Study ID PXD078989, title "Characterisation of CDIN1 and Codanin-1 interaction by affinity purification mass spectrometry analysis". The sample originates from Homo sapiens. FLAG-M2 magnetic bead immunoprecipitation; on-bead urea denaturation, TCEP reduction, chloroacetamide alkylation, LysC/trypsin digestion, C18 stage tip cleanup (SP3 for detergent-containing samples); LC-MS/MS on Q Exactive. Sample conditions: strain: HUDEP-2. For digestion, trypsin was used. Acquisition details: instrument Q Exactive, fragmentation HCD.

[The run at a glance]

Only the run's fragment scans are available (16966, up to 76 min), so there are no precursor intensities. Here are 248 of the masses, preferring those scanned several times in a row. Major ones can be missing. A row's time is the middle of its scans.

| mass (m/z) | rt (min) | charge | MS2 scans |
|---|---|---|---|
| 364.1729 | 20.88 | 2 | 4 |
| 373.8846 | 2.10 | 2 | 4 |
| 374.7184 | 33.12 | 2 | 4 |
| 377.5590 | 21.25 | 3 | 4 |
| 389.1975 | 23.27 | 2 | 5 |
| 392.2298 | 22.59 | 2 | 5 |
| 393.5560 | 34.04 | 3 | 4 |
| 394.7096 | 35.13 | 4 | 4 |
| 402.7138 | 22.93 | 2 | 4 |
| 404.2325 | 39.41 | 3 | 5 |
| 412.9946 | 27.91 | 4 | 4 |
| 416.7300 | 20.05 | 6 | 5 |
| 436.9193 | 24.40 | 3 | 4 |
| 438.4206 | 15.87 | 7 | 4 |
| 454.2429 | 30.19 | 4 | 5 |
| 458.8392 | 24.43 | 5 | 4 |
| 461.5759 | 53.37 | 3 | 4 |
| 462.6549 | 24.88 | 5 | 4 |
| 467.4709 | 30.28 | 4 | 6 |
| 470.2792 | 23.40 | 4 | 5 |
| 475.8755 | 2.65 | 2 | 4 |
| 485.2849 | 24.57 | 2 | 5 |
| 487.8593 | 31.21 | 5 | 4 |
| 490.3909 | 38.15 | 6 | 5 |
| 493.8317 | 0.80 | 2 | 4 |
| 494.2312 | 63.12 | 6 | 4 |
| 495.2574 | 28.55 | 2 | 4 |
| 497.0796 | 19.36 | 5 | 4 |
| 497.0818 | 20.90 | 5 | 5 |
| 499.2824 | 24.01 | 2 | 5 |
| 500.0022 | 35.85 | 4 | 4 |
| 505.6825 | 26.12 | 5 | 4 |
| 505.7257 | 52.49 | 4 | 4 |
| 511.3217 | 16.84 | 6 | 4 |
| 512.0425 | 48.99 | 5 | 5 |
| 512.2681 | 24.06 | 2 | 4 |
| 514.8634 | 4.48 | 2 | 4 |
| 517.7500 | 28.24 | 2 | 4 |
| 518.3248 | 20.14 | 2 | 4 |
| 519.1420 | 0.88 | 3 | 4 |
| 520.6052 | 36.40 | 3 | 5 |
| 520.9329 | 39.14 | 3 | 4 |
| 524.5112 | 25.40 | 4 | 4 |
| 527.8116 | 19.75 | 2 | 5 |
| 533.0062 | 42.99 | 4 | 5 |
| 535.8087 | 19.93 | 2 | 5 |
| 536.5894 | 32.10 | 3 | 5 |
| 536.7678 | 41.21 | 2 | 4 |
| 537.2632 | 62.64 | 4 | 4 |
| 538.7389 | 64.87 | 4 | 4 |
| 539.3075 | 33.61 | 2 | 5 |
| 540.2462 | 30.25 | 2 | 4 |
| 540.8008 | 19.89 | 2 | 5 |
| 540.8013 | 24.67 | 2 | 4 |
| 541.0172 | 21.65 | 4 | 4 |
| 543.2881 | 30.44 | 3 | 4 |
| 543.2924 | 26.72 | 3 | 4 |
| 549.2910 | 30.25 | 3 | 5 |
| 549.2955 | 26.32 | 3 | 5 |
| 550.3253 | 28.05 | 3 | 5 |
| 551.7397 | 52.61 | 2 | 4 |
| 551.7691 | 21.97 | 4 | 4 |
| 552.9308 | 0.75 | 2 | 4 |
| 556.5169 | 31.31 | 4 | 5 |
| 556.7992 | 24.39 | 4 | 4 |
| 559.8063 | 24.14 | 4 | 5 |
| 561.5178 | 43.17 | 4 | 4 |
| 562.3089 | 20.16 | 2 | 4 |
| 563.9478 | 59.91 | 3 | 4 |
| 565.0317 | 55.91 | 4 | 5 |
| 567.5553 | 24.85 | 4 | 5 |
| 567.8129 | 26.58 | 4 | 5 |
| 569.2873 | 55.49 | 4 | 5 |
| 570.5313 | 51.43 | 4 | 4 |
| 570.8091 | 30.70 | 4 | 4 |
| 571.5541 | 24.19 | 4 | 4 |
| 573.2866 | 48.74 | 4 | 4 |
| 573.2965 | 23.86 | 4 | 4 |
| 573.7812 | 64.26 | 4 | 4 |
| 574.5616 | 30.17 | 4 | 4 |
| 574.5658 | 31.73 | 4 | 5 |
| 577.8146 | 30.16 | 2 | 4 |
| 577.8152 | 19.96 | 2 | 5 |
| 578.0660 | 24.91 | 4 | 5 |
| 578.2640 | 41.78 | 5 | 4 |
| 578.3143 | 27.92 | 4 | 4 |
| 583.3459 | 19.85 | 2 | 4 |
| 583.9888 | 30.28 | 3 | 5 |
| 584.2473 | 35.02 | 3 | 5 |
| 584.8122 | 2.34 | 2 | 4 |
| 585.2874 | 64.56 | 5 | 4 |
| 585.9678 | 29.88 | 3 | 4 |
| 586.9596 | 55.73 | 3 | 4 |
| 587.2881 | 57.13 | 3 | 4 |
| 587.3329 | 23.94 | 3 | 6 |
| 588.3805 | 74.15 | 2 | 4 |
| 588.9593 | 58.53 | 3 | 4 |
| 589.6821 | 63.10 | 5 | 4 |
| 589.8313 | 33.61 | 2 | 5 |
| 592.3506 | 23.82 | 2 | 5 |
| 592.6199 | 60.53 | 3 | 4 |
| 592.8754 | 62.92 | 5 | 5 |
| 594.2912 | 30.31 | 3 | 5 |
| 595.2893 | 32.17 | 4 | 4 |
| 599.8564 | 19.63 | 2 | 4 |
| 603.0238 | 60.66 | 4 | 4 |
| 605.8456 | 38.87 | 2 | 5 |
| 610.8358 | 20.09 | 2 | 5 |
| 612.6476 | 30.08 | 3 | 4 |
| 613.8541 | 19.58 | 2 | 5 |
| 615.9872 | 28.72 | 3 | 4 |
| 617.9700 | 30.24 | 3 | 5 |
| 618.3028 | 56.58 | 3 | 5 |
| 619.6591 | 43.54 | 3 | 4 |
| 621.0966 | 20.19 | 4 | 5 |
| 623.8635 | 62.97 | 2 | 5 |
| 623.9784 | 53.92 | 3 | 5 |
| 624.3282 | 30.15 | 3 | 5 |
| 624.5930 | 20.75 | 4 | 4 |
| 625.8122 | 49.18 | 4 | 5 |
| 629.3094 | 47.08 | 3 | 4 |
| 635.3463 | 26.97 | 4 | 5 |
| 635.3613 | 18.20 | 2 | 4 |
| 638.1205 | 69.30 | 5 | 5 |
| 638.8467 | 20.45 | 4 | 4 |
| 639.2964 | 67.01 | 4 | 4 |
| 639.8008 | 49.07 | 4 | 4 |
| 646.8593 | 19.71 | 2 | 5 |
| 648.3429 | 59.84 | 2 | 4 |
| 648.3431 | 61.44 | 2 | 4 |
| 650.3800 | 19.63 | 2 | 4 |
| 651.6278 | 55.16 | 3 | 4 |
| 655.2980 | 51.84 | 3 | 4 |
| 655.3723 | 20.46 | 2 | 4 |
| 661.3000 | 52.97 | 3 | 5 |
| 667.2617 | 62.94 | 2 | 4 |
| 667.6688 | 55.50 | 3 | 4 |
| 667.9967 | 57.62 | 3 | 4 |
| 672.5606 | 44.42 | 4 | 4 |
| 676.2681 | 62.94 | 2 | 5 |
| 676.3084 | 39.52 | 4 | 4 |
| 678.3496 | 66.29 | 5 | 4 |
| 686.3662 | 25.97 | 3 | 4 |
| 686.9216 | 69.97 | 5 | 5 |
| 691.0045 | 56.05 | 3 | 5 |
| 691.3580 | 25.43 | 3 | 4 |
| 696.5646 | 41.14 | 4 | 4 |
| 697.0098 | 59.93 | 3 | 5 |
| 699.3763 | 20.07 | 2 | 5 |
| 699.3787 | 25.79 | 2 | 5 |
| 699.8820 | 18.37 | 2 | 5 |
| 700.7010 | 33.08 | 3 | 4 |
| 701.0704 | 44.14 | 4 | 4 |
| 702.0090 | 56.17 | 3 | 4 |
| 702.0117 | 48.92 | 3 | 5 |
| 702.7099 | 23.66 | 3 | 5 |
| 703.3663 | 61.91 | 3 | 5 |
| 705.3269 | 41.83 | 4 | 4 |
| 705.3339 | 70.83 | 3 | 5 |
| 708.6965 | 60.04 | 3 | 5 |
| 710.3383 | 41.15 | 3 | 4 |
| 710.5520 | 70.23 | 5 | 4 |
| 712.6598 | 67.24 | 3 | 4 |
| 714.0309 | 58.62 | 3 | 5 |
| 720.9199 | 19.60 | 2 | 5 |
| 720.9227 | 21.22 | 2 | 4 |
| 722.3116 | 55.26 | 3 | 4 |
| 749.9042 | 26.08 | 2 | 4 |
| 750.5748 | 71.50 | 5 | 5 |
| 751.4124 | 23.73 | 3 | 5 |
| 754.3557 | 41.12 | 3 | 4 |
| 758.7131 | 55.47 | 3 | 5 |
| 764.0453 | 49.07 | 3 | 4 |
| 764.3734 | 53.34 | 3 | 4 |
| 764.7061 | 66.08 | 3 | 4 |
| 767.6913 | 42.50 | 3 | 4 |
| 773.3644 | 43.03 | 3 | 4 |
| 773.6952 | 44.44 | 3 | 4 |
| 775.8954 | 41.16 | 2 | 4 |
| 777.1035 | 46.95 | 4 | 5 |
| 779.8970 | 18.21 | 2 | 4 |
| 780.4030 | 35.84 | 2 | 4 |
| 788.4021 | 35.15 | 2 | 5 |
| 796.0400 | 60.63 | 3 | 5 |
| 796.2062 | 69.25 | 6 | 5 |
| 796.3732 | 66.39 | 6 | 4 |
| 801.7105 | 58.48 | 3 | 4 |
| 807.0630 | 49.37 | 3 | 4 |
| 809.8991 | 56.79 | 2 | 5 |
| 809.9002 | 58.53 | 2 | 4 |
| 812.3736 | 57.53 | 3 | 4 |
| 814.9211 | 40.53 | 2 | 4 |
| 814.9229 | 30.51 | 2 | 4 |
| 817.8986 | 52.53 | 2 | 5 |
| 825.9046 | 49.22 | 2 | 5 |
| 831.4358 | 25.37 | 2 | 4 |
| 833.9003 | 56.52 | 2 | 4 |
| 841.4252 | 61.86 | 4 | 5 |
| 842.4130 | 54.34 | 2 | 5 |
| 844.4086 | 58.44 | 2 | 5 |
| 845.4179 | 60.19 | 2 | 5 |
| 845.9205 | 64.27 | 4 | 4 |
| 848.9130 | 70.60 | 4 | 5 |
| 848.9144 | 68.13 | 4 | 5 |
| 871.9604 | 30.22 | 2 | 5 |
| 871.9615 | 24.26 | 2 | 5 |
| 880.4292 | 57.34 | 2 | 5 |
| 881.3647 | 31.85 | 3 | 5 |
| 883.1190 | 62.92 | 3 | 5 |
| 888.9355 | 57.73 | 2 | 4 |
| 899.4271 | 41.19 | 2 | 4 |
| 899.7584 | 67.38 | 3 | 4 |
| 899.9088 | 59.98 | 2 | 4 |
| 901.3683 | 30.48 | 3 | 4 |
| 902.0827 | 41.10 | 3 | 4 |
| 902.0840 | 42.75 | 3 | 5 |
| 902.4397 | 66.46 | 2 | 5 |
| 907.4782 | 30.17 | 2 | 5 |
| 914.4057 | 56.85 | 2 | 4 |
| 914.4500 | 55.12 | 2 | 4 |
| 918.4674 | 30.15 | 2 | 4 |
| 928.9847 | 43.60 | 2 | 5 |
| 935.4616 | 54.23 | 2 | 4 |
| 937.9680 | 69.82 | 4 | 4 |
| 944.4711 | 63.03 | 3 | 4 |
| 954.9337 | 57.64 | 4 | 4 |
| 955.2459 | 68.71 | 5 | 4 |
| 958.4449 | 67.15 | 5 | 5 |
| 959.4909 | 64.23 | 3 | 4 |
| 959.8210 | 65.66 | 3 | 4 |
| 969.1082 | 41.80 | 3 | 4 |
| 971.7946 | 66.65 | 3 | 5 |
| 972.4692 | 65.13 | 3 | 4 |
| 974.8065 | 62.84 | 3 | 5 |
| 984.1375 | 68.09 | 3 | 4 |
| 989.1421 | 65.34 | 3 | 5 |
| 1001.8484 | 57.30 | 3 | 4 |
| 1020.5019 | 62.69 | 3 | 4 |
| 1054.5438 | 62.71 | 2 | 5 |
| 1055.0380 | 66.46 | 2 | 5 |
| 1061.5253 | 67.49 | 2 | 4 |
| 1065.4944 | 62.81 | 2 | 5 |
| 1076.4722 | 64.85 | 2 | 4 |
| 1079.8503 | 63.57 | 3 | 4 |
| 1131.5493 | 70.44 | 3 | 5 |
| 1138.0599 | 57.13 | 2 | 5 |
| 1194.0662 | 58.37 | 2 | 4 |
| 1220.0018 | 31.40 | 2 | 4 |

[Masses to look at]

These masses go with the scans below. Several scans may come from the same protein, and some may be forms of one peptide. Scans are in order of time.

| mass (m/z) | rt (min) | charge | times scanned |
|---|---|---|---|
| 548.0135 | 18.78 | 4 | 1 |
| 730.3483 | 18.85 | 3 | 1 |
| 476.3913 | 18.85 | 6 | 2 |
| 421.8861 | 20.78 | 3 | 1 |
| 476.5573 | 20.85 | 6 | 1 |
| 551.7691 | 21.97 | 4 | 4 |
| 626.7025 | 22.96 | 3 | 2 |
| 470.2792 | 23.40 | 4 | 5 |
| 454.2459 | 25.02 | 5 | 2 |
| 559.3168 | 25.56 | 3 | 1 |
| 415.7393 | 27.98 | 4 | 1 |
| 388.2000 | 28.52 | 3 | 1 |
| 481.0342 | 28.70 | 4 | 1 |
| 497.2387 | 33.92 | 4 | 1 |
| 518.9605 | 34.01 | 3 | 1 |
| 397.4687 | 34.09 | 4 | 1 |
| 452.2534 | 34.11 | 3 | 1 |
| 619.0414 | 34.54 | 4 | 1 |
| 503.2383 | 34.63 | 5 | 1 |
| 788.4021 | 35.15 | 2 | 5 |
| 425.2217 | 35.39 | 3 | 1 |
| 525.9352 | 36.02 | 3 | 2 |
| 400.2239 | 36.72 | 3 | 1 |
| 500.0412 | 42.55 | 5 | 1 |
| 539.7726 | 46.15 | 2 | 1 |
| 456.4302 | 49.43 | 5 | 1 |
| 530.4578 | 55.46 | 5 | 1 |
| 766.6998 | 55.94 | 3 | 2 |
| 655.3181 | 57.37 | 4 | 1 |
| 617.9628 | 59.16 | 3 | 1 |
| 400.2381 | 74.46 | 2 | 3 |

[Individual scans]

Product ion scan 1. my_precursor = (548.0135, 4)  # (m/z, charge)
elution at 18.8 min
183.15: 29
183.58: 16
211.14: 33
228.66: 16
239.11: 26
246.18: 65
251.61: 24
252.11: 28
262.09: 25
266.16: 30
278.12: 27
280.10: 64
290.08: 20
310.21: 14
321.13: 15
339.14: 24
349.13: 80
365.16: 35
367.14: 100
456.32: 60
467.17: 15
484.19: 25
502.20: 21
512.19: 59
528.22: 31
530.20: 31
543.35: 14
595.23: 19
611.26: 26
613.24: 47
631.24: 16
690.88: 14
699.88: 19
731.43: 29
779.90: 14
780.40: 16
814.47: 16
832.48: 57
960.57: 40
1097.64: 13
Explained peaks:
183.15  internal-PI-CO
211.14  internal-PI
228.66  y4²⁺
239.11  internal-TH
246.18  y2
252.11  a2
266.16  internal-HK
280.10  b2
290.08  internal-C(cam)E
310.21  internal-PIV
339.14  a3
349.13  b3-H2O
367.14  b3
456.32  y4
502.20  a4
512.19  b4-H2O
530.20  b4
543.35  y5
613.24  b5-H2O
631.24  b5
690.88  y13-H2O²⁺
699.88  y13²⁺
731.43  y7
779.90  y14²⁺
780.40  y14²⁺ isotope
814.47  y8-H2O
832.48  y8
960.57  y9
1097.64  y10
Call: (fo)-HNSYTC(cam)EATHKTSTSPIVK
Certainty: high, 85%

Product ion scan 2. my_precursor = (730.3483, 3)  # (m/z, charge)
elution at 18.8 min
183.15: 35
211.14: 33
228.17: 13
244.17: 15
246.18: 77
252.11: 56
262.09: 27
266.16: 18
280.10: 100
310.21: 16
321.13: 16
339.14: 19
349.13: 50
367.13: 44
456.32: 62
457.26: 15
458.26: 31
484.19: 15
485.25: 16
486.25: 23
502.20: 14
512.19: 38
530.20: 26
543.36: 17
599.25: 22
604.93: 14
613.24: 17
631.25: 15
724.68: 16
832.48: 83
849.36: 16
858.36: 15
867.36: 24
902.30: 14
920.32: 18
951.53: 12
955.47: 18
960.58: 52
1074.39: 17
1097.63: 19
Same neutral mass as scan 1, in a different charge state and at about the same time. The peaks in common include that scan's b4, b5, y2, y4, y5, y8, y9 and y10.
Explained peaks:
183.15  internal-PI-CO
211.14  internal-PI
228.17  y2-H2O
246.18  y2
252.11  a2
262.09  b2-H2O
266.16  internal-HK
280.10  b2
310.21  internal-PIV
339.14  a3
349.13  b3-H2O
367.13  b3
456.32  y4
502.20  a4
512.19  b4-H2O
530.20  b4
543.36  y5
613.24  b5-H2O
631.25  b5
724.68  p-NH3³⁺
832.48  y8
858.36  b15-H2O²⁺
867.36  b15²⁺
902.30  b7-H2O
920.32  b7
955.47  y17²⁺
960.58  y9
1074.39  b9-H2O
1097.63  y10
Call: (fo)-HNSYTC(cam)EATHKTSTSPIVK
Certainty: high, 85%

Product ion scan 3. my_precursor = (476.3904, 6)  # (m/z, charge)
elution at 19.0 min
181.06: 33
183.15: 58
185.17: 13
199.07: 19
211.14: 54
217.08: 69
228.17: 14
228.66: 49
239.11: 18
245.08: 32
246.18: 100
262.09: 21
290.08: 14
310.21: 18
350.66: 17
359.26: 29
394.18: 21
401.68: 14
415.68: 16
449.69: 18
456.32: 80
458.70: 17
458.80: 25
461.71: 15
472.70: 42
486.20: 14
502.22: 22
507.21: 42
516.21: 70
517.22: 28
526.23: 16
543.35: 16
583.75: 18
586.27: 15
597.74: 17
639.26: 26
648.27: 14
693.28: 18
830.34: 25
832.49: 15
Relative to scan 1, this peptide measures about 664.27 Da heavier. Recurring here: that scan's y2, y4, y4²⁺, y5 and y8.
Explained peaks:
183.15  internal-PI-CO
211.14  internal-PI
217.08  a2
228.17  y2-H2O
228.66  y4²⁺
239.11  internal-TH
245.08  b2
246.18  y2
262.09  internal-TC(cam)
290.08  internal-C(cam)E
310.21  internal-PIV
359.26  y3
415.68  b6²⁺
456.32  y4
472.70  b7²⁺
507.21  b8-H2O²⁺
516.21  b8²⁺
543.35  y5
586.27  internal-YERH
597.74  b9²⁺
639.26  b10-H2O²⁺
648.27  b10²⁺
693.28  b5
830.34  b6
832.49  y8
Call: DEYERHNSYTC(cam)EATHKTSTSPIVK
Certainty: very high, 99%

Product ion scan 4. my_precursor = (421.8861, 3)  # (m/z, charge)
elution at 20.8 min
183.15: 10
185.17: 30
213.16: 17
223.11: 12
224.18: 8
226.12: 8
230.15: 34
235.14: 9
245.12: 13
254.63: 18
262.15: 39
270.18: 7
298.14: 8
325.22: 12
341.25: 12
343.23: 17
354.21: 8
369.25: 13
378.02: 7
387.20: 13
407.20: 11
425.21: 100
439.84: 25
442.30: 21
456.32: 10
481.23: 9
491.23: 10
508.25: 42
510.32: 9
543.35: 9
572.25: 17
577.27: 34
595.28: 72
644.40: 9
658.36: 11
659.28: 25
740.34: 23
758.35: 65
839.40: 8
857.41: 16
Explained peaks:
230.15  b2
245.12  y2-NH3
262.15  y2
325.22  b3-H2O
341.25  internal-KIV
343.23  b3
407.20  y3-H2O
425.21  y3
442.30  b4
508.25  y4-CH4SO
572.25  y4
595.28  y5-CH4SO
659.28  y5
758.35  y6-CH4SO
857.41  y7-CH4SO
Call: TKIVYSM(ox)YSR
Certainty: very high, 99%
Protein: Protein C-mannosyl-transferase DPY19L1 (DPY19L1, Q2PZI1)

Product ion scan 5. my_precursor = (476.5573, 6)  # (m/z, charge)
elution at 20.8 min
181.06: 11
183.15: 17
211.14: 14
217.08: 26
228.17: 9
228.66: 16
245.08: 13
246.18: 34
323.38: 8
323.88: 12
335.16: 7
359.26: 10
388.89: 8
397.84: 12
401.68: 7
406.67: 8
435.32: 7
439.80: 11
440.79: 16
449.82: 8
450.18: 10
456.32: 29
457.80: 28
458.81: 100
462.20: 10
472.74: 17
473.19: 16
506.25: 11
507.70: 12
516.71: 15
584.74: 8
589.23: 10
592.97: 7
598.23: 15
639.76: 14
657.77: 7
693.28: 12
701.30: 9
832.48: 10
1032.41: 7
Compared with scan 3, the neutral mass is about 1.00 Da heavier. The peaks in common include that scan's b2, b5, y2, y3, y4, y4²⁺ and y8. Moved by the same mass, divided by the ion's charge: that scan's b7²⁺ to 473.19, b8²⁺ to 516.71, b9²⁺ to 598.23.
Explained peaks:
183.15  internal-PI-CO
211.14  internal-PI
217.08  a2
228.17  y2-H2O
228.66  y4²⁺
245.08  b2
246.18  y2
359.26  y3
406.67  b6-H2O²⁺
456.32  y4
473.19  b7²⁺
507.70  b8-H2O²⁺
516.71  b8²⁺
589.23  b9-H2O²⁺
598.23  b9²⁺
639.76  b10-H2O²⁺
693.28  b5
832.48  y8
1032.41  b8
Call: DEYERHN(deam)SYTC(cam)EATHKTSTSPIVK
Certainty: high, 85%

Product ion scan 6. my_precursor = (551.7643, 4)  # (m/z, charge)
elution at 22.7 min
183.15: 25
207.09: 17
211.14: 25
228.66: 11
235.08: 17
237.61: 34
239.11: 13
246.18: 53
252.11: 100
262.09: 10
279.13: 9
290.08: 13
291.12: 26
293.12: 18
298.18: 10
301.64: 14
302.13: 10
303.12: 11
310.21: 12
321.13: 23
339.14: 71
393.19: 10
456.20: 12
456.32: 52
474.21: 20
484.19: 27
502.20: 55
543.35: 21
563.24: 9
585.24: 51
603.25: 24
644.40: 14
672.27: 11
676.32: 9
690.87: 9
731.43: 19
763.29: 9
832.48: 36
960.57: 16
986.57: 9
Compared with scan 1, this peptide measures about 15.00 Da heavier. The peaks in common include scan 1's y2, y4, y4²⁺, y5, y7 and y8.
Explained peaks:
183.15  internal-PI-CO
211.14  internal-PI
228.66  y4²⁺
235.08  b2-NH3
239.11  internal-TH
246.18  y2
252.11  b2
262.09  internal-TC(cam)
290.08  internal-C(cam)E
293.12  b5-H2O²⁺
298.18  internal-SPI
302.13  b5²⁺
310.21  internal-PIV
321.13  b3-H2O
339.14  b3
456.32  y4
474.21  a4
484.19  b4-H2O
502.20  b4
543.35  y5
585.24  b5-H2O
603.25  b5
644.40  y6
731.43  y7
763.29  b6
832.48  y8
Call: HNSYTC(cam)EATHK(carb)TSTSPIVK
Certainty: low, 60%

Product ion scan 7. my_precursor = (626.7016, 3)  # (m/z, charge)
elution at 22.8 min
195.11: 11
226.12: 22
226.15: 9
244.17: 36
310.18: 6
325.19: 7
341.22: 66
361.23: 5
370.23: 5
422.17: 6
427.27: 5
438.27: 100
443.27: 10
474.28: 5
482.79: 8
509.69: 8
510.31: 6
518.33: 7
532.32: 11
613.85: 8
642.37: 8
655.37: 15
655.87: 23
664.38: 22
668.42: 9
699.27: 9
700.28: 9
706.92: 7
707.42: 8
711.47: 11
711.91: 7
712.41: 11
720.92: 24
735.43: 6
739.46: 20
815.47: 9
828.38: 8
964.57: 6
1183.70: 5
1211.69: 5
Explained peaks:
195.11  internal-PP
226.12  internal-PQ
226.15  y2-H2O
244.17  y2
325.19  internal-PQV
341.22  y3
361.23  b7-H2O²⁺
370.23  b7²⁺
438.27  y4
443.27  b4
474.28  b9-NH3²⁺
482.79  b9²⁺
532.32  b10²⁺
613.85  b11²⁺
655.37  b12-H2O²⁺
655.87  b12-H2O²⁺ isotope
664.38  b12²⁺
668.42  b6
711.47  a7
711.91  b13-H2O²⁺
712.41  b13-NH3²⁺
720.92  b13²⁺
739.46  b7
815.47  y7
964.57  b9
Call: TKGRPKAPQVYTIPPPK
Certainty: very high, 99%

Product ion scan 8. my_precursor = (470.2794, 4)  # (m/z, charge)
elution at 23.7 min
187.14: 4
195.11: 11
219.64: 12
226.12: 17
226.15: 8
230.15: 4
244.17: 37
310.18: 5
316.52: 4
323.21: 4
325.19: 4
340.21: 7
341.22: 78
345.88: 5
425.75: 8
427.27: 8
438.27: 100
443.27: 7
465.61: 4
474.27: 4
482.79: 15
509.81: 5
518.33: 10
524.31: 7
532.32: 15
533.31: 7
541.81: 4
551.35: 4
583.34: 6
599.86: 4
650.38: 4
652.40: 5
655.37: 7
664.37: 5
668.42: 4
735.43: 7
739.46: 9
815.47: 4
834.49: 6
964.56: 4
The same neutral mass as scan 7, at another charge. Recurring here: that scan's b9, b9²⁺, b10²⁺, b12²⁺, y2, y3, y4 and y7.
Explained peaks:
195.11  internal-PP
219.64  y4²⁺
226.12  internal-PQ
226.15  y2-H2O
230.15  b2
244.17  y2
323.21  y3-H2O
325.19  internal-PQV
341.22  y3
438.27  y4
443.27  b4
474.27  b9-NH3²⁺
482.79  b9²⁺
532.32  b10²⁺
551.35  y5
652.40  y6
655.37  b12-H2O²⁺
664.37  b12²⁺
668.42  b6
739.46  b7
815.47  y7
964.56  b9
Call: TKGRPKAPQVYTIPPPK
Certainty: very high, 99%

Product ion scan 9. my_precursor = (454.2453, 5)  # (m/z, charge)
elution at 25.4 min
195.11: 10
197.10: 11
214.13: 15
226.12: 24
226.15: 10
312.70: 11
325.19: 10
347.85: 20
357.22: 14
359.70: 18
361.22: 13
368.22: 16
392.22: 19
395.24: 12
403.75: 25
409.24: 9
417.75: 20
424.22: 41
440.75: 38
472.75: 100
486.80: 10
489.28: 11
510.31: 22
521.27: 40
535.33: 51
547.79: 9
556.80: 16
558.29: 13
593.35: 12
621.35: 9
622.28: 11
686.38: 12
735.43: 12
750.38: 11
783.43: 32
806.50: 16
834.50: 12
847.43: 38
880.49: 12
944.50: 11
Explained peaks:
357.22  y9³⁺
361.22  y3
486.80  y8²⁺
535.33  y9²⁺
Call: KASAHSIVEC(cam)DPVRKEVSVR
Certainty: low, 60%
Protein: Kinesin-like protein KIF11 (KIF11, P52732), if the peptide is right

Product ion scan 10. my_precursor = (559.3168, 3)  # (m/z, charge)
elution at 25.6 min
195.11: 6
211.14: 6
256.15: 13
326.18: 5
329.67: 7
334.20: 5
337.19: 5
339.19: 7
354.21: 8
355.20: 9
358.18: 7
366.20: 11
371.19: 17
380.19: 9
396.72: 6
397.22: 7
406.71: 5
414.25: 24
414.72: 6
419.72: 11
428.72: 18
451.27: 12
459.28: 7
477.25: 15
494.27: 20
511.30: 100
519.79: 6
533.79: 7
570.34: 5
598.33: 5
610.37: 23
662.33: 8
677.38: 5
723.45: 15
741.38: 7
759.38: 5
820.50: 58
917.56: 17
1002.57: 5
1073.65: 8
Explained peaks:
195.11  internal-PP
211.14  internal-PL
256.15  y5²⁺
337.19  internal-PPAA
371.19  b6-H2O²⁺
380.19  b6²⁺
397.22  y4-NH3
414.25  y4
419.72  b7-H2O²⁺
428.72  b7²⁺
459.28  y9²⁺
477.25  b8²⁺
494.27  y5-NH3
511.30  y5
533.79  b9²⁺
598.33  b5-CH4SO
610.37  y6
662.33  b5
723.45  y7
741.38  b6-H2O
759.38  b6
820.50  y8
917.56  y9
Call: M(ox)RKETPPPLVPPAAR
Certainty: very high, 99%
Protein: Methylosome protein WDR77 (WDR77, Q9BQA1)

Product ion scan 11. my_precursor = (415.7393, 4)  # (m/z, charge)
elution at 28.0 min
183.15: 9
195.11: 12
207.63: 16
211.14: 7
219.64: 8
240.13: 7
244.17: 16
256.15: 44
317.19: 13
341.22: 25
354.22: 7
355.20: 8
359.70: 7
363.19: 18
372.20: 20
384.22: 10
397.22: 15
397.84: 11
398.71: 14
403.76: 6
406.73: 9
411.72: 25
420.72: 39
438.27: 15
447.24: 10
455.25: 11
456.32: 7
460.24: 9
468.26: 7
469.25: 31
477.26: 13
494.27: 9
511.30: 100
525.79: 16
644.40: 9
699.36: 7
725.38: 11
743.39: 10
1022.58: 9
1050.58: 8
Relative to scan 10, the neutral mass is about 16.00 Da lighter. Recurring here: scan 10's y5 and y5²⁺. Shifted by that mass, divided by the ion's charge: scan 10's b6 to 743.39, b6²⁺ to 372.20, b7²⁺ to 420.72, b8²⁺ to 469.25, b9²⁺ to 525.79.
Explained peaks:
183.15  internal-PL-CO
195.11  internal-PP
207.63  y4²⁺
211.14  internal-PL
240.13  internal-PAA
256.15  y5²⁺
317.19  y3
363.19  b6-H2O²⁺
372.20  b6²⁺
397.22  y4-NH3
411.72  b7-H2O²⁺
420.72  b7²⁺
460.24  b8-H2O²⁺
469.25  b8²⁺
494.27  y5-NH3
511.30  y5
525.79  b9²⁺
725.38  b6-H2O
743.39  b6
1022.58  a9
1050.58  b9
Call: MRKETPPPLVPPAAR
Certainty: very high, 99%
Protein: Methylosome protein WDR77 (WDR77, Q9BQA1)

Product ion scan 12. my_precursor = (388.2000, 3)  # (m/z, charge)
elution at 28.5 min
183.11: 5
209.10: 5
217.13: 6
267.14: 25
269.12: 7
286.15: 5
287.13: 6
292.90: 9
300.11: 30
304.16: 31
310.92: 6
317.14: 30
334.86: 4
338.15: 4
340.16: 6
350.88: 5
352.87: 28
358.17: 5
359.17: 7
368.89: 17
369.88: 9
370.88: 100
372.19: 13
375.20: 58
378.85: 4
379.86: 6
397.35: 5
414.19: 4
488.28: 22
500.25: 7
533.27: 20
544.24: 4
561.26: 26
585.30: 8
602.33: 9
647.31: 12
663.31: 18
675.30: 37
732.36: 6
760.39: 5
Explained peaks:
286.15  y2-H2O
287.13  y2-NH3
300.11  b2-NH3
304.16  y2
317.14  b2
338.15  b5²⁺
358.17  y3-NH3
359.17  internal-PFN
375.20  y3
414.19  b3
488.28  y4
533.27  a4
544.24  b4-NH3
561.26  b4
585.30  y5-NH3
602.33  y5
647.31  a5
675.30  b5
732.36  y6-NH3
Call: C(cam)RPFNLAER
Certainty: very high, 99%
Protein: Kinesin-like protein KIF11 (KIF11, P52732)

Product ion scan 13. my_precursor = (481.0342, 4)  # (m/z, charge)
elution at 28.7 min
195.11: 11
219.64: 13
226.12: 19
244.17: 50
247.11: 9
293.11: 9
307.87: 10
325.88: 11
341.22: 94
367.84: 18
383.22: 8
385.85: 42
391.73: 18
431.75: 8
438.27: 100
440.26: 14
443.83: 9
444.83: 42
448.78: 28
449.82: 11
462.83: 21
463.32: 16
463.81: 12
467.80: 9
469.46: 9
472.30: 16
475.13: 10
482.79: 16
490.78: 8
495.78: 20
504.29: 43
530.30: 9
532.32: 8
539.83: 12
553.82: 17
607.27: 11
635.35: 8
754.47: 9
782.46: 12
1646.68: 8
Explained peaks:
195.11  b5³⁺
219.64  y4²⁺
226.12  internal-PQ
244.17  y2
341.22  y3
383.22  b7-NH3²⁺
391.73  b7²⁺
431.75  b8-NH3²⁺
438.27  y4
440.26  b8²⁺
495.78  b9-NH3²⁺
504.29  b9²⁺
553.82  b10²⁺
635.35  b11²⁺
754.47  a7
782.46  b7
Call: (carb)-TKGRPKAPQVYTIPPPK
Certainty: low, 50%
Competing matches: TKGRPK(carb)APQVYTIPPPK [very low, 15%]; TK(carb)GRPKAPQVYTIPPPK [very low, 10%]
The peaks do not settle the modification site.

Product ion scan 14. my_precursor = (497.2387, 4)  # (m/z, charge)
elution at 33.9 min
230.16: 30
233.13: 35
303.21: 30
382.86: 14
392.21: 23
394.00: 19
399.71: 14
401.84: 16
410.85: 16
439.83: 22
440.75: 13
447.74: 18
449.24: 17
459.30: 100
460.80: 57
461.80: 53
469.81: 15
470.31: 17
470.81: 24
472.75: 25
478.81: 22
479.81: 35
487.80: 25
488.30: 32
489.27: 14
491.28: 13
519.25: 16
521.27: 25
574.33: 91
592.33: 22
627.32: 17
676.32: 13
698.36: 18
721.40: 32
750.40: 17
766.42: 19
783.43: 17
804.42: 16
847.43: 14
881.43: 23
Explained peaks:
230.16  y4²⁺
233.13  a2
303.21  y2
459.30  y4
574.33  y5
721.40  y6
881.43  y7
Call: M(ox)LGNGRLEAM(ox)C(cam)FDGVKR
Certainty: high, 90%
Protein: Eukaryotic translation initiation factor 1A, X-chromosomal (EIF1AX, P47813)

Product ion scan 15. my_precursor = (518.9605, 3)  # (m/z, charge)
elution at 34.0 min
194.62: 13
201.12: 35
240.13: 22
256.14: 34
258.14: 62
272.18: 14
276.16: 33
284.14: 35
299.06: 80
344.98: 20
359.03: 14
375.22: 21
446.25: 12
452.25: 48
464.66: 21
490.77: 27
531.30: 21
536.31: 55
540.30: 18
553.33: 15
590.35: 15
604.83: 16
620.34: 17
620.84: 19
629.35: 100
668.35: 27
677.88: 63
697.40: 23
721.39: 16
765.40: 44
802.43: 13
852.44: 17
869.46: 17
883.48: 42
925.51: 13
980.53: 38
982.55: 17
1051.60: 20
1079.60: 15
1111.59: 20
Explained peaks:
201.12  b2
258.14  y2-H2O
276.16  y2
375.22  y3
452.25  y11³⁺
536.31  y9²⁺
553.33  internal-PWIR
590.35  y5
620.34  y10-H2O²⁺
620.84  y10-H2O²⁺ isotope
629.35  y10²⁺
677.88  y11²⁺
721.39  y12²⁺
765.40  internal-PWIRPD
802.43  y7
Call: LSPWIRPDSKVEK
Certainty: very high, 99%
Protein: Protein arginine N-methyltransferase 5 (PRMT5, O14744)

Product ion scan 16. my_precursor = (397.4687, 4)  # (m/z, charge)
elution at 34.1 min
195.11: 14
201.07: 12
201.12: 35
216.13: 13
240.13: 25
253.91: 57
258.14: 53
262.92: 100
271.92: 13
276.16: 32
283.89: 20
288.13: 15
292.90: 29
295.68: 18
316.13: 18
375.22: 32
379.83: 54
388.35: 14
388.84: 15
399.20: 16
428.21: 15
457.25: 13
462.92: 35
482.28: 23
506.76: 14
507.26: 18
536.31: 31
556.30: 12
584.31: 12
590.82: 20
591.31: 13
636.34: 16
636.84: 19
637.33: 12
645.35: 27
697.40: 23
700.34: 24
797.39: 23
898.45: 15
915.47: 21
Against scan 15, this peptide measures about 31.99 Da heavier. Shared peaks include scan 15's b2, y2, y3 and y9²⁺. Shifted by that mass, divided by the ion's charge: scan 15's y10²⁺ to 645.35, y11³⁺ to 462.92.
Explained peaks:
201.12  b2
258.14  y2-H2O
276.16  y2
295.68  y5²⁺
375.22  y3
428.21  internal-PDSK
462.92  y11³⁺
482.28  internal-IRPD
536.31  y9²⁺
636.34  y10-H2O²⁺
636.84  y10-NH3²⁺
645.35  y10²⁺
797.39  internal-PW(diox)IRPD
Call: LSPW(diox)IRPDSKVEK
Certainty: high, 90%
Protein: Protein arginine N-methyltransferase 5 (PRMT5, O14744)

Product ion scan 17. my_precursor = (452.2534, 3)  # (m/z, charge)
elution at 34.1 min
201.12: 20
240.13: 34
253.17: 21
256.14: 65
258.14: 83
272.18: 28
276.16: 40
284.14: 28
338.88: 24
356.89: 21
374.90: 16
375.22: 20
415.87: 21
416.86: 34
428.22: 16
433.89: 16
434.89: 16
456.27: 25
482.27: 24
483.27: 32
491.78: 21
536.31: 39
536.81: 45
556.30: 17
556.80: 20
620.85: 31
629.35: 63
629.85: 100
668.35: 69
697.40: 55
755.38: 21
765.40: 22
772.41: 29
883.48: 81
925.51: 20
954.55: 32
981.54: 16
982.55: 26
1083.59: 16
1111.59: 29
Relative to scan 15, this peptide measures about 200.12 Da lighter. Recurring here: that scan's y2, y3, y9²⁺ and y10²⁺.
Explained peaks:
256.14  a2
258.14  y2-H2O
276.16  y2
284.14  b2
375.22  y3
428.22  internal-PDSK
456.27  internal-WIR
482.27  internal-IRPD
536.31  y9²⁺
536.81  y9²⁺ isotope
629.35  y10²⁺
765.40  b6
Call: PWIRPDSKVEK
Certainty: very high, 98%
Protein: Protein arginine N-methyltransferase 5 (PRMT5, O14744)

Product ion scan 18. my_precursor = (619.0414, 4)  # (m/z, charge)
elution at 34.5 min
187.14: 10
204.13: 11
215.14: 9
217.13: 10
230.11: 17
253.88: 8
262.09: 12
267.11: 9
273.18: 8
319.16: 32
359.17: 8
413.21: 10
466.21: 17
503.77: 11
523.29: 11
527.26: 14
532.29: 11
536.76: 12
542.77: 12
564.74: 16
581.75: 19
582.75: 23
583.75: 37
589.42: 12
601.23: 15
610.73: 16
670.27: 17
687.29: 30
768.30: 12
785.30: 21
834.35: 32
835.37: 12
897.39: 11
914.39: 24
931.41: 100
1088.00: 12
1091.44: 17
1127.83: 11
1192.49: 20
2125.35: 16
Explained peaks:
187.14  internal-TL-CO
215.14  internal-TL
230.11  internal-TQ
262.09  internal-TC(cam)
267.11  internal-HE
413.21  y3
466.21  y7²⁺
503.77  b9²⁺
527.26  y4
670.27  y10²⁺
687.29  y5
785.30  internal-PFC(cam)NHE
834.35  y6
897.39  y14-NH3²⁺
914.39  y7-NH3
931.41  y7
1091.44  y8
1192.49  y9
Call: KKM(ox)TGTLETQFTC(cam)PFC(cam)NHEK
Certainty: high, 90%
Protein: Transcription elongation factor 1 homolog (ELOF1, P60002)

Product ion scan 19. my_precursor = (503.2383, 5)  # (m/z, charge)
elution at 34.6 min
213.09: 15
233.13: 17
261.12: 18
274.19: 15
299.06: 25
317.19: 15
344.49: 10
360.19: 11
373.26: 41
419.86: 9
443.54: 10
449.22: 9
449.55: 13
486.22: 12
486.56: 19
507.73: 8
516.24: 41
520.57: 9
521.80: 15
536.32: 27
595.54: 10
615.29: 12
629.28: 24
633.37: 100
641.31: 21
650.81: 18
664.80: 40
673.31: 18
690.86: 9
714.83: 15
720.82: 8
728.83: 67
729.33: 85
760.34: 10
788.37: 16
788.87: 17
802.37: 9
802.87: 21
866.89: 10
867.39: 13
Explained peaks:
213.09  internal-DP
233.13  internal-PY-CO
261.12  internal-PY
274.19  y2
317.19  y5²⁺
344.49  b8³⁺
360.19  internal-PYV
373.26  y3
419.86  b10³⁺
443.54  b11³⁺
486.22  b12³⁺
486.56  b12³⁺ isotope
507.73  b8-NH3²⁺
516.24  b8²⁺
536.32  y4
629.28  b10²⁺
633.37  y5
664.80  b11²⁺
728.83  b12²⁺
729.33  b12²⁺ isotope
760.34  b6
802.37  b13²⁺
866.89  b14²⁺
867.39  b14²⁺ isotope
Call: AC(cam)REKDRDPEAQFEM(ox)PYVVR
Certainty: very high, 99%
Protein: Protein arginine N-methyltransferase 5 (PRMT5, O14744)

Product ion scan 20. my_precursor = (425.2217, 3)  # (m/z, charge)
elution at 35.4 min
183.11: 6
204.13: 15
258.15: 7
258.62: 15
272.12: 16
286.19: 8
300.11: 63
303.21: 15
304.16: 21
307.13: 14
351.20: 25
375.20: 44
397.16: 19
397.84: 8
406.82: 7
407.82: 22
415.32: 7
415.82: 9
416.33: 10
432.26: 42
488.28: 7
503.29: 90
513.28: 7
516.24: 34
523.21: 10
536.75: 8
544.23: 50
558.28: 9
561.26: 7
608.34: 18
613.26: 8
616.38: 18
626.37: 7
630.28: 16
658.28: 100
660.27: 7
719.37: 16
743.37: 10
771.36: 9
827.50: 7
Explained peaks:
272.12  a2
286.19  y2-NH3
300.11  b2
303.21  y2
397.16  b3
432.26  y3
503.29  y4
516.24  a4
544.23  b4
616.38  y5
630.28  a5
658.28  b5
743.37  a6
771.36  b6
Call: C(pyrocam)RPFNLAERK
Certainty: moderate, 75%
Protein: Kinesin-like protein KIF11 (KIF11, P52732), if the peptide is right

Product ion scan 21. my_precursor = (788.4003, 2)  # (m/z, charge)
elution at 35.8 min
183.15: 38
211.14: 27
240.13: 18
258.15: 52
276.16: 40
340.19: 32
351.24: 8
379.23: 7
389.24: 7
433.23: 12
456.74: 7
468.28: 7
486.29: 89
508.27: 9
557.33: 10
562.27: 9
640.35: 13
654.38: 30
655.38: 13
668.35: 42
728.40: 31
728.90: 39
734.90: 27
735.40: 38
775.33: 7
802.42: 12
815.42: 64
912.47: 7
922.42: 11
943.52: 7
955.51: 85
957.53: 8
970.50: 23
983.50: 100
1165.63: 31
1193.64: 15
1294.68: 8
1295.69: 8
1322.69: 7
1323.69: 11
Explained peaks:
258.15  y2-H2O
276.16  y2
340.19  internal-PIE
379.23  internal-PAPI
389.24  y3
456.74  y9-NH3²⁺
468.28  y4-H2O
486.29  y4
557.33  y5
654.38  y6
775.33  b7
912.47  y9-NH3
922.42  b8
Call: C(cam)K(cm)VNSGAFPAPIEK
Certainty: low, 40%

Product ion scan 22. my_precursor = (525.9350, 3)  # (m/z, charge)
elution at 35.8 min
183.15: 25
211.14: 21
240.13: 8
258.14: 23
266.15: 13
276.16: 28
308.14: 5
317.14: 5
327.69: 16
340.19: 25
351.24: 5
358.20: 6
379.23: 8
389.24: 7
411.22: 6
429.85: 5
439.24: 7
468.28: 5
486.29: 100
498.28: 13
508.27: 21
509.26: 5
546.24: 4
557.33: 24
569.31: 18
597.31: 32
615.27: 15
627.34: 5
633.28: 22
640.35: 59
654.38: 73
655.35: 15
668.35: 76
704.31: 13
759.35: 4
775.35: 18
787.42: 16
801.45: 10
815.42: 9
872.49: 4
Explained peaks:
183.15  internal-PI-CO
211.14  internal-PI
258.14  y2-H2O
266.15  internal-PAP
276.16  y2
327.69  y6²⁺
340.19  internal-PIE
379.23  internal-PAPI
389.24  y3
411.22  internal-APIE
468.28  y4-H2O
486.29  y4
557.33  y5
654.38  y6
801.45  y7
872.49  y8
Call: C(cam)K(cm)VNSGAFPAPIEK
Certainty: moderate, 70%

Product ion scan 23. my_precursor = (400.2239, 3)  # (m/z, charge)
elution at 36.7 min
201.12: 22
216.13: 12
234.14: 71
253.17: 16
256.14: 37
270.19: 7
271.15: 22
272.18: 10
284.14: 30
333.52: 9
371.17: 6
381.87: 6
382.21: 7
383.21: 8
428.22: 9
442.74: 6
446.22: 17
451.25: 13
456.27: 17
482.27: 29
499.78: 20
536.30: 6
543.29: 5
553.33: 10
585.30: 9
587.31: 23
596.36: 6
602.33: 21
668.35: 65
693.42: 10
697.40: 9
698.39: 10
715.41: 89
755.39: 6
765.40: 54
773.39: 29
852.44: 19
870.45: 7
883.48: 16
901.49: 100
Relative to scan 15, the neutral mass is about 356.21 Da lighter. Recurring here: that scan's b2. Moved by the same mass, divided by the ion's charge: scan 15's y5 to 234.14 (y2 here), y7 to 446.22 (y4 here), y10²⁺ to 451.25 (y7²⁺ here), y11²⁺ to 499.78 (y8²⁺ here), y11³⁺ to 333.52 (y8³⁺ here).
Explained peaks:
201.12  b2
216.13  y2-H2O
234.14  y2
256.14  internal-PW-CO
270.19  internal-IR
284.14  internal-PW
333.52  y8³⁺
371.17  internal-SPW
428.22  y4-H2O
442.74  y7-NH3²⁺
446.22  y4
451.25  y7²⁺
456.27  internal-WIR
482.27  internal-IRPD
499.78  y8²⁺
543.29  y9²⁺
553.33  internal-PWIR
585.30  y5-NH3
602.33  y5
697.40  y6-H2O
698.39  y6-NH3
715.41  y6
765.40  internal-PWIRPD
883.48  y7-H2O
901.49  y7
Call: LSPWIRPDSK
Certainty: very high, 99%
Protein: Protein arginine N-methyltransferase 5 (PRMT5, O14744)

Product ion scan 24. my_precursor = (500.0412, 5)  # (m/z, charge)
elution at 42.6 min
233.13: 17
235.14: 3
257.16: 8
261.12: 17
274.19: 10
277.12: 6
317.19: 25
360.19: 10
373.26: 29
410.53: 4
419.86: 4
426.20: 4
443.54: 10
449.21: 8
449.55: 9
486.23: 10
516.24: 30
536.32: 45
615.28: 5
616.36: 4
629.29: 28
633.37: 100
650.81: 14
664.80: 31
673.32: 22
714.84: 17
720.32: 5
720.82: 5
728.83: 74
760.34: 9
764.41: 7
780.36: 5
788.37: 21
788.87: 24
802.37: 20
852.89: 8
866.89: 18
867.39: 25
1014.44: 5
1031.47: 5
Compared with scan 19, the neutral mass is about 15.99 Da lighter. Shared peaks include that scan's b12³⁺, b13²⁺, b14²⁺, y2, y3, y4, y5 and y5²⁺.
Explained peaks:
233.13  internal-PY-CO
257.16  y2-NH3
261.12  internal-PY
274.19  y2
277.12  internal-FE
317.19  y5²⁺
360.19  internal-PYV
373.26  y3
419.86  b10³⁺
426.20  internal-PEAQ
443.54  b11³⁺
486.23  b12³⁺
516.24  b8²⁺
536.32  y4
629.29  b10²⁺
633.37  y5
664.80  b11²⁺
720.32  b12-NH3²⁺
720.82  b12-NH3²⁺ isotope
728.83  b12²⁺
760.34  b6
764.41  y6
802.37  b13²⁺
866.89  b14²⁺
867.39  b14²⁺ isotope
1014.44  b8-NH3
1031.47  b8
Call: AC(cam)REKDRDPEAQFEMPYVVR
Certainty: very high, 99%
Protein: Protein arginine N-methyltransferase 5 (PRMT5, O14744)

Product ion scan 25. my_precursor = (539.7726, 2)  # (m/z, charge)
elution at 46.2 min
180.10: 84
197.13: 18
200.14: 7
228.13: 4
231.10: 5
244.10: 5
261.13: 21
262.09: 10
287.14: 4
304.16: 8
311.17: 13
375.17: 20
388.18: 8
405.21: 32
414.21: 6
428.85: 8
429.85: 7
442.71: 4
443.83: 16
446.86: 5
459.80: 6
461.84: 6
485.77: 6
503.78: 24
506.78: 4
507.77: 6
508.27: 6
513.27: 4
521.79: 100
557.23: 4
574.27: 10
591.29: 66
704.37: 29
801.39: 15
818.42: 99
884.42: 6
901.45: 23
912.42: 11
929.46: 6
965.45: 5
Explained peaks:
197.13  b2-CH4SO
200.14  internal-NL-CO
228.13  internal-NL
231.10  internal-TE
261.13  b2
262.09  internal-M(ox)N
287.14  y2-NH3
304.16  y2
311.17  b3-CH4SO
375.17  b3
388.18  y3-NH3
405.21  y3
414.21  internal-NLW
507.77  p-CH4SO²⁺
508.27  p-CH4SO²⁺ isotope
574.27  y4-NH3
591.29  y4
704.37  y5
801.39  y6-NH3
818.42  y6
901.45  y7-CH4SO
965.45  y7
Call: LM(ox)NLWTER
Certainty: very high, 99%
Protein: Kinesin-like protein KIF11 (KIF11, P52732)

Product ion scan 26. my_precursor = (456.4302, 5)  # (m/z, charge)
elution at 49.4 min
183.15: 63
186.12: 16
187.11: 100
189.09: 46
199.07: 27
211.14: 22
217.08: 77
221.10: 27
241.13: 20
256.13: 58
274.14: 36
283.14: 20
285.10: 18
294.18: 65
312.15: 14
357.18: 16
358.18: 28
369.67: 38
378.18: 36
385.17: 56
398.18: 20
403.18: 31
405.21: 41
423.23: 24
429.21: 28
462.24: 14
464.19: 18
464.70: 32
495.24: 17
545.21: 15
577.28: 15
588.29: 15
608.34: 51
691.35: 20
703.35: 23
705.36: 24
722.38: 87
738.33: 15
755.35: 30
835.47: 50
Explained peaks:
183.15  internal-LP-CO
186.12  internal-GK
187.11  b2
189.09  internal-SE-CO
199.07  internal-SE-H2O
211.14  internal-LP
217.08  internal-SE
256.13  b3-H2O
274.14  b3
285.10  internal-M(ox)H
294.18  y2
358.18  internal-PIM(ox)
385.17  b4-H2O
403.18  b4
405.21  y3-H2O
423.23  y3
429.21  internal-NGKE
462.24  internal-GKEF
495.24  internal-PIM(ox)H
588.29  y14³⁺
608.34  y5
703.35  y11²⁺
705.36  y6-NH3
722.38  y6
738.33  internal-PIM(ox)HQD
835.47  y7
Call: SVSELPIM(ox)HQDW(kyn)LNGKEFK
Certainty: moderate, 80%

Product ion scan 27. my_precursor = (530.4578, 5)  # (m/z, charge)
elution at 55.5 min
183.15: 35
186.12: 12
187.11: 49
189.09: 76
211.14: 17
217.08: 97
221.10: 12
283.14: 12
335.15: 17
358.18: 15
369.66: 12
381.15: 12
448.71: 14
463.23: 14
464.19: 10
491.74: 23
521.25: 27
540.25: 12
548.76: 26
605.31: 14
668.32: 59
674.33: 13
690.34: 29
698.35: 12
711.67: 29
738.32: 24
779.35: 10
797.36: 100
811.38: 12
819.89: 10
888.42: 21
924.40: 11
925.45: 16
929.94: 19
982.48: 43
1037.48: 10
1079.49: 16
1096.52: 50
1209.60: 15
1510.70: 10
Explained peaks:
183.15  internal-LP-CO
186.12  internal-GK
187.11  b2
189.09  internal-SE-CO
211.14  internal-LP
217.08  internal-SE
335.15  y2
358.18  internal-PIM(ox)
381.15  internal-HQD
463.23  y6²⁺
491.74  y7²⁺
521.25  y3
540.25  y8-NH3²⁺
548.76  y8²⁺
605.31  y9²⁺
668.32  y4
698.35  y10²⁺
711.67  y16³⁺
738.32  internal-PIM(ox)HQD
779.35  y5-H2O
797.36  y5
811.38  y12-NH3²⁺
819.89  y12²⁺
888.42  y13²⁺
925.45  y6
982.48  y7
1079.49  y8-NH3
1096.52  y8
1209.60  y9
1510.70  y11
Call: SVSELPIM(ox)HQDWLNGKEFK(cm)C(cam)R
Certainty: moderate, 70%

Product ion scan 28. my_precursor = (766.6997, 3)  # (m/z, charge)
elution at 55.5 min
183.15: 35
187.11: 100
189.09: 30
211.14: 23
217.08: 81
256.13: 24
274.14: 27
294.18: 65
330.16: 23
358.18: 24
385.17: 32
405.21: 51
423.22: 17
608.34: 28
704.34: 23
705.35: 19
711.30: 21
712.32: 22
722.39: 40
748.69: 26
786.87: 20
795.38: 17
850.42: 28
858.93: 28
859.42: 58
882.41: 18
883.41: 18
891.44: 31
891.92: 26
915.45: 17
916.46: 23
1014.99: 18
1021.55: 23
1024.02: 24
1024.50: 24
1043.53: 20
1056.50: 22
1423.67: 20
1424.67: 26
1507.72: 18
Explained peaks:
183.15  internal-LP-CO
187.11  b2
189.09  internal-SE-CO
211.14  internal-LP
217.08  internal-SE
256.13  b3-H2O
274.14  b3
294.18  y2
330.16  internal-SEL
358.18  internal-PIM(ox)
385.17  b4-H2O
405.21  y3-H2O
423.22  y3
608.34  y5
705.35  y6-NH3
722.39  y6
883.41  y14-NH3²⁺
891.92  y14²⁺
1021.55  y8
1056.50  y17²⁺
Call: SVSELPIM(ox)HQDWLNGKEFK with an aluminium ion in place of three protons (+23.958 Da); the site is not settled
Certainty: low, 40%

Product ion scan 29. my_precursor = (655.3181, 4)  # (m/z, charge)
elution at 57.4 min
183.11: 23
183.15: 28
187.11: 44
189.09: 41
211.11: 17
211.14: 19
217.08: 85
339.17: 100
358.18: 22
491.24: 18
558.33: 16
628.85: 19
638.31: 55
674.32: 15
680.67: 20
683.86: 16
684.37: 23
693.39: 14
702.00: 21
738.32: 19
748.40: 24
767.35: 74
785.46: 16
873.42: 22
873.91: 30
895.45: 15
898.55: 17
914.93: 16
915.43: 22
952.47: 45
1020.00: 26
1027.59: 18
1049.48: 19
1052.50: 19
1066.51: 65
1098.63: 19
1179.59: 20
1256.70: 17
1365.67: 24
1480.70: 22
Explained peaks:
187.11  b2
358.18  internal-PIM(ox)
491.24  y3
638.31  y4
738.32  internal-PIM(ox)HQD
767.35  y5
873.42  y13²⁺
873.91  y13²⁺ isotope
895.45  y6
952.47  y7
1049.48  y8-NH3
1066.51  y8
1179.59  y9
1365.67  y10
1480.70  y11
Call: SVSELPIM(ox)HQDWLNGKEFK(fo)C(cam)R
Certainty: high, 85%

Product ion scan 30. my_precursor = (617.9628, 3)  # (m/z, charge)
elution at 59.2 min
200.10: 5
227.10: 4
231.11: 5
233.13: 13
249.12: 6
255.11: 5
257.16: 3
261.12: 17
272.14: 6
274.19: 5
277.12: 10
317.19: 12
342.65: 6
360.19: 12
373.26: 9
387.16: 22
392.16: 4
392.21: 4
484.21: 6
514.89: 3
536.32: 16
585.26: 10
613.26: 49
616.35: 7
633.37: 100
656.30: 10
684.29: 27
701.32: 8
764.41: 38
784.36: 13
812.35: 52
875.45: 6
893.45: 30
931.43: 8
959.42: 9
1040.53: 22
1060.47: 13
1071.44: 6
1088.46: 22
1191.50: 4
Relative to scan 24, this peptide measures about 644.30 Da lighter. Recurring here: that scan's y2, y3, y4, y5, y5²⁺ and y6. Moved by the same mass, divided by the ion's charge: that scan's b8 to 387.16 (b3 here), b11²⁺ to 342.65 (b6²⁺ here).
Explained peaks:
200.10  internal-AQ
227.10  internal-PE
233.13  internal-PY-CO
249.12  internal-FE-CO
255.11  b2-NH3
257.16  y2-NH3
261.12  internal-PY
272.14  b2
274.19  y2
277.12  internal-FE
317.19  y5²⁺
342.65  b6²⁺
360.19  internal-PYV
373.26  y3
387.16  b3
392.16  internal-MPY
484.21  b4
536.32  y4
585.26  a5
613.26  b5
616.35  y5-NH3
633.37  y5
656.30  a6
684.29  b6
764.41  y6
784.36  a7
812.35  b7
875.45  y7-H2O
893.45  y7
931.43  a8
959.42  b8
1040.53  y8
1060.47  a9
1071.44  b9-NH3
1088.46  b9
Call: DRDPEAQFEMPYVVR
Certainty: very high, 99%
Protein: Protein arginine N-methyltransferase 5 (PRMT5, O14744)

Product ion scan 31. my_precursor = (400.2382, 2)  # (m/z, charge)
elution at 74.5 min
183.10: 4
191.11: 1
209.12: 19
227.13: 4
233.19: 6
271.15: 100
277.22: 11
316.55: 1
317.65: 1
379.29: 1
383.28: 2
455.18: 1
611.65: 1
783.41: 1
Explained peaks: no assignments
Call: no confident match

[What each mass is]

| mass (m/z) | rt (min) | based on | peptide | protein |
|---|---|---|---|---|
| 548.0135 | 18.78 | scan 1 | (fo)-HNSYTC(cam)EATHKTSTSPIVK | - |
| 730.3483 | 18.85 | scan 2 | (fo)-HNSYTC(cam)EATHKTSTSPIVK | - |
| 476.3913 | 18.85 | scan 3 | DEYERHNSYTC(cam)EATHKTSTSPIVK | - |
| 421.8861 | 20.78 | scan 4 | TKIVYSM(ox)YSR | DPY19L1 |
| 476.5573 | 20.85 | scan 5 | DEYERHN(deam)SYTC(cam)EATHKTSTSPIVK | - |
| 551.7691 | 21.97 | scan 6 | HNSYTC(cam)EATHK(carb)TSTSPIVK (uncertain) | - |
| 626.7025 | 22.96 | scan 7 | TKGRPKAPQVYTIPPPK | - |
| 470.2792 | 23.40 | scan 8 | TKGRPKAPQVYTIPPPK | - |
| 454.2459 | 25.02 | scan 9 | KASAHSIVEC(cam)DPVRKEVSVR (uncertain) | KIF11, if the peptide is right |
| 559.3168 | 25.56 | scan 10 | M(ox)RKETPPPLVPPAAR | WDR77 |
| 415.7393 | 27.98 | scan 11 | MRKETPPPLVPPAAR | WDR77 |
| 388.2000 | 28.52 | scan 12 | C(cam)RPFNLAER | KIF11 |
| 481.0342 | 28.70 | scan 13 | (carb)-TKGRPKAPQVYTIPPPK (only a guess) | - |
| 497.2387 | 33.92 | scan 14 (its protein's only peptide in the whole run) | M(ox)LGNGRLEAM(ox)C(cam)FDGVKR | EIF1AX (rests on one peptide) |
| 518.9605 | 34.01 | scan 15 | LSPWIRPDSKVEK | PRMT5 |
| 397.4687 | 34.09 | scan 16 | LSPW(diox)IRPDSKVEK | PRMT5 |
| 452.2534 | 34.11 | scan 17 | PWIRPDSKVEK | PRMT5 |
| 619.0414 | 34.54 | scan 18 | KKM(ox)TGTLETQFTC(cam)PFC(cam)NHEK | ELOF1 |
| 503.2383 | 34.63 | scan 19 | AC(cam)REKDRDPEAQFEM(ox)PYVVR | PRMT5 |
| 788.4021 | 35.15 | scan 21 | C(cam)K(cm)VNSGAFPAPIEK (only a guess) | - |
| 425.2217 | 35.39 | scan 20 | C(pyrocam)RPFNLAERK (uncertain) | KIF11, if the peptide is right |
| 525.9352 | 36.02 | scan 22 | C(cam)K(cm)VNSGAFPAPIEK (uncertain) | - |
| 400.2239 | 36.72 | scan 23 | LSPWIRPDSK | PRMT5 |
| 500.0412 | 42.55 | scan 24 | AC(cam)REKDRDPEAQFEMPYVVR | PRMT5 |
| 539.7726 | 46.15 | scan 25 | LM(ox)NLWTER | KIF11 |
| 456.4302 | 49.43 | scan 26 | SVSELPIM(ox)HQDW(kyn)LNGKEFK (uncertain) | - |
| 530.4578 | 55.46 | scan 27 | SVSELPIM(ox)HQDWLNGKEFK(cm)C(cam)R (uncertain) | - |
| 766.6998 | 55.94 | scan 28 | SVSELPIM(ox)HQDWLNGKEFK + an aluminium ion in place of three protons (+23.958 Da) (site open) (only a guess) | - |
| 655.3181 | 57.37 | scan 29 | SVSELPIM(ox)HQDWLNGKEFK(fo)C(cam)R | - |
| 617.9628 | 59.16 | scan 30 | DRDPEAQFEMPYVVR | PRMT5 |
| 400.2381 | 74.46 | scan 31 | unassigned | - |

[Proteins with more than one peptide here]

- Scans 12 and 25: 2 peptides of Kinesin-like protein KIF11 (KIF11, P52732). These scans cover residues 25-33 and 725-732 of its 1056 residues. Scans 9 and 20 may belong here too.
- Scans 15, 16, 17, 19, 23, 24 and 30: 5 peptides of Protein arginine N-methyltransferase 5 (PRMT5, O14744). These scans cover residues 86-98 and 486-505 of its 637 residues.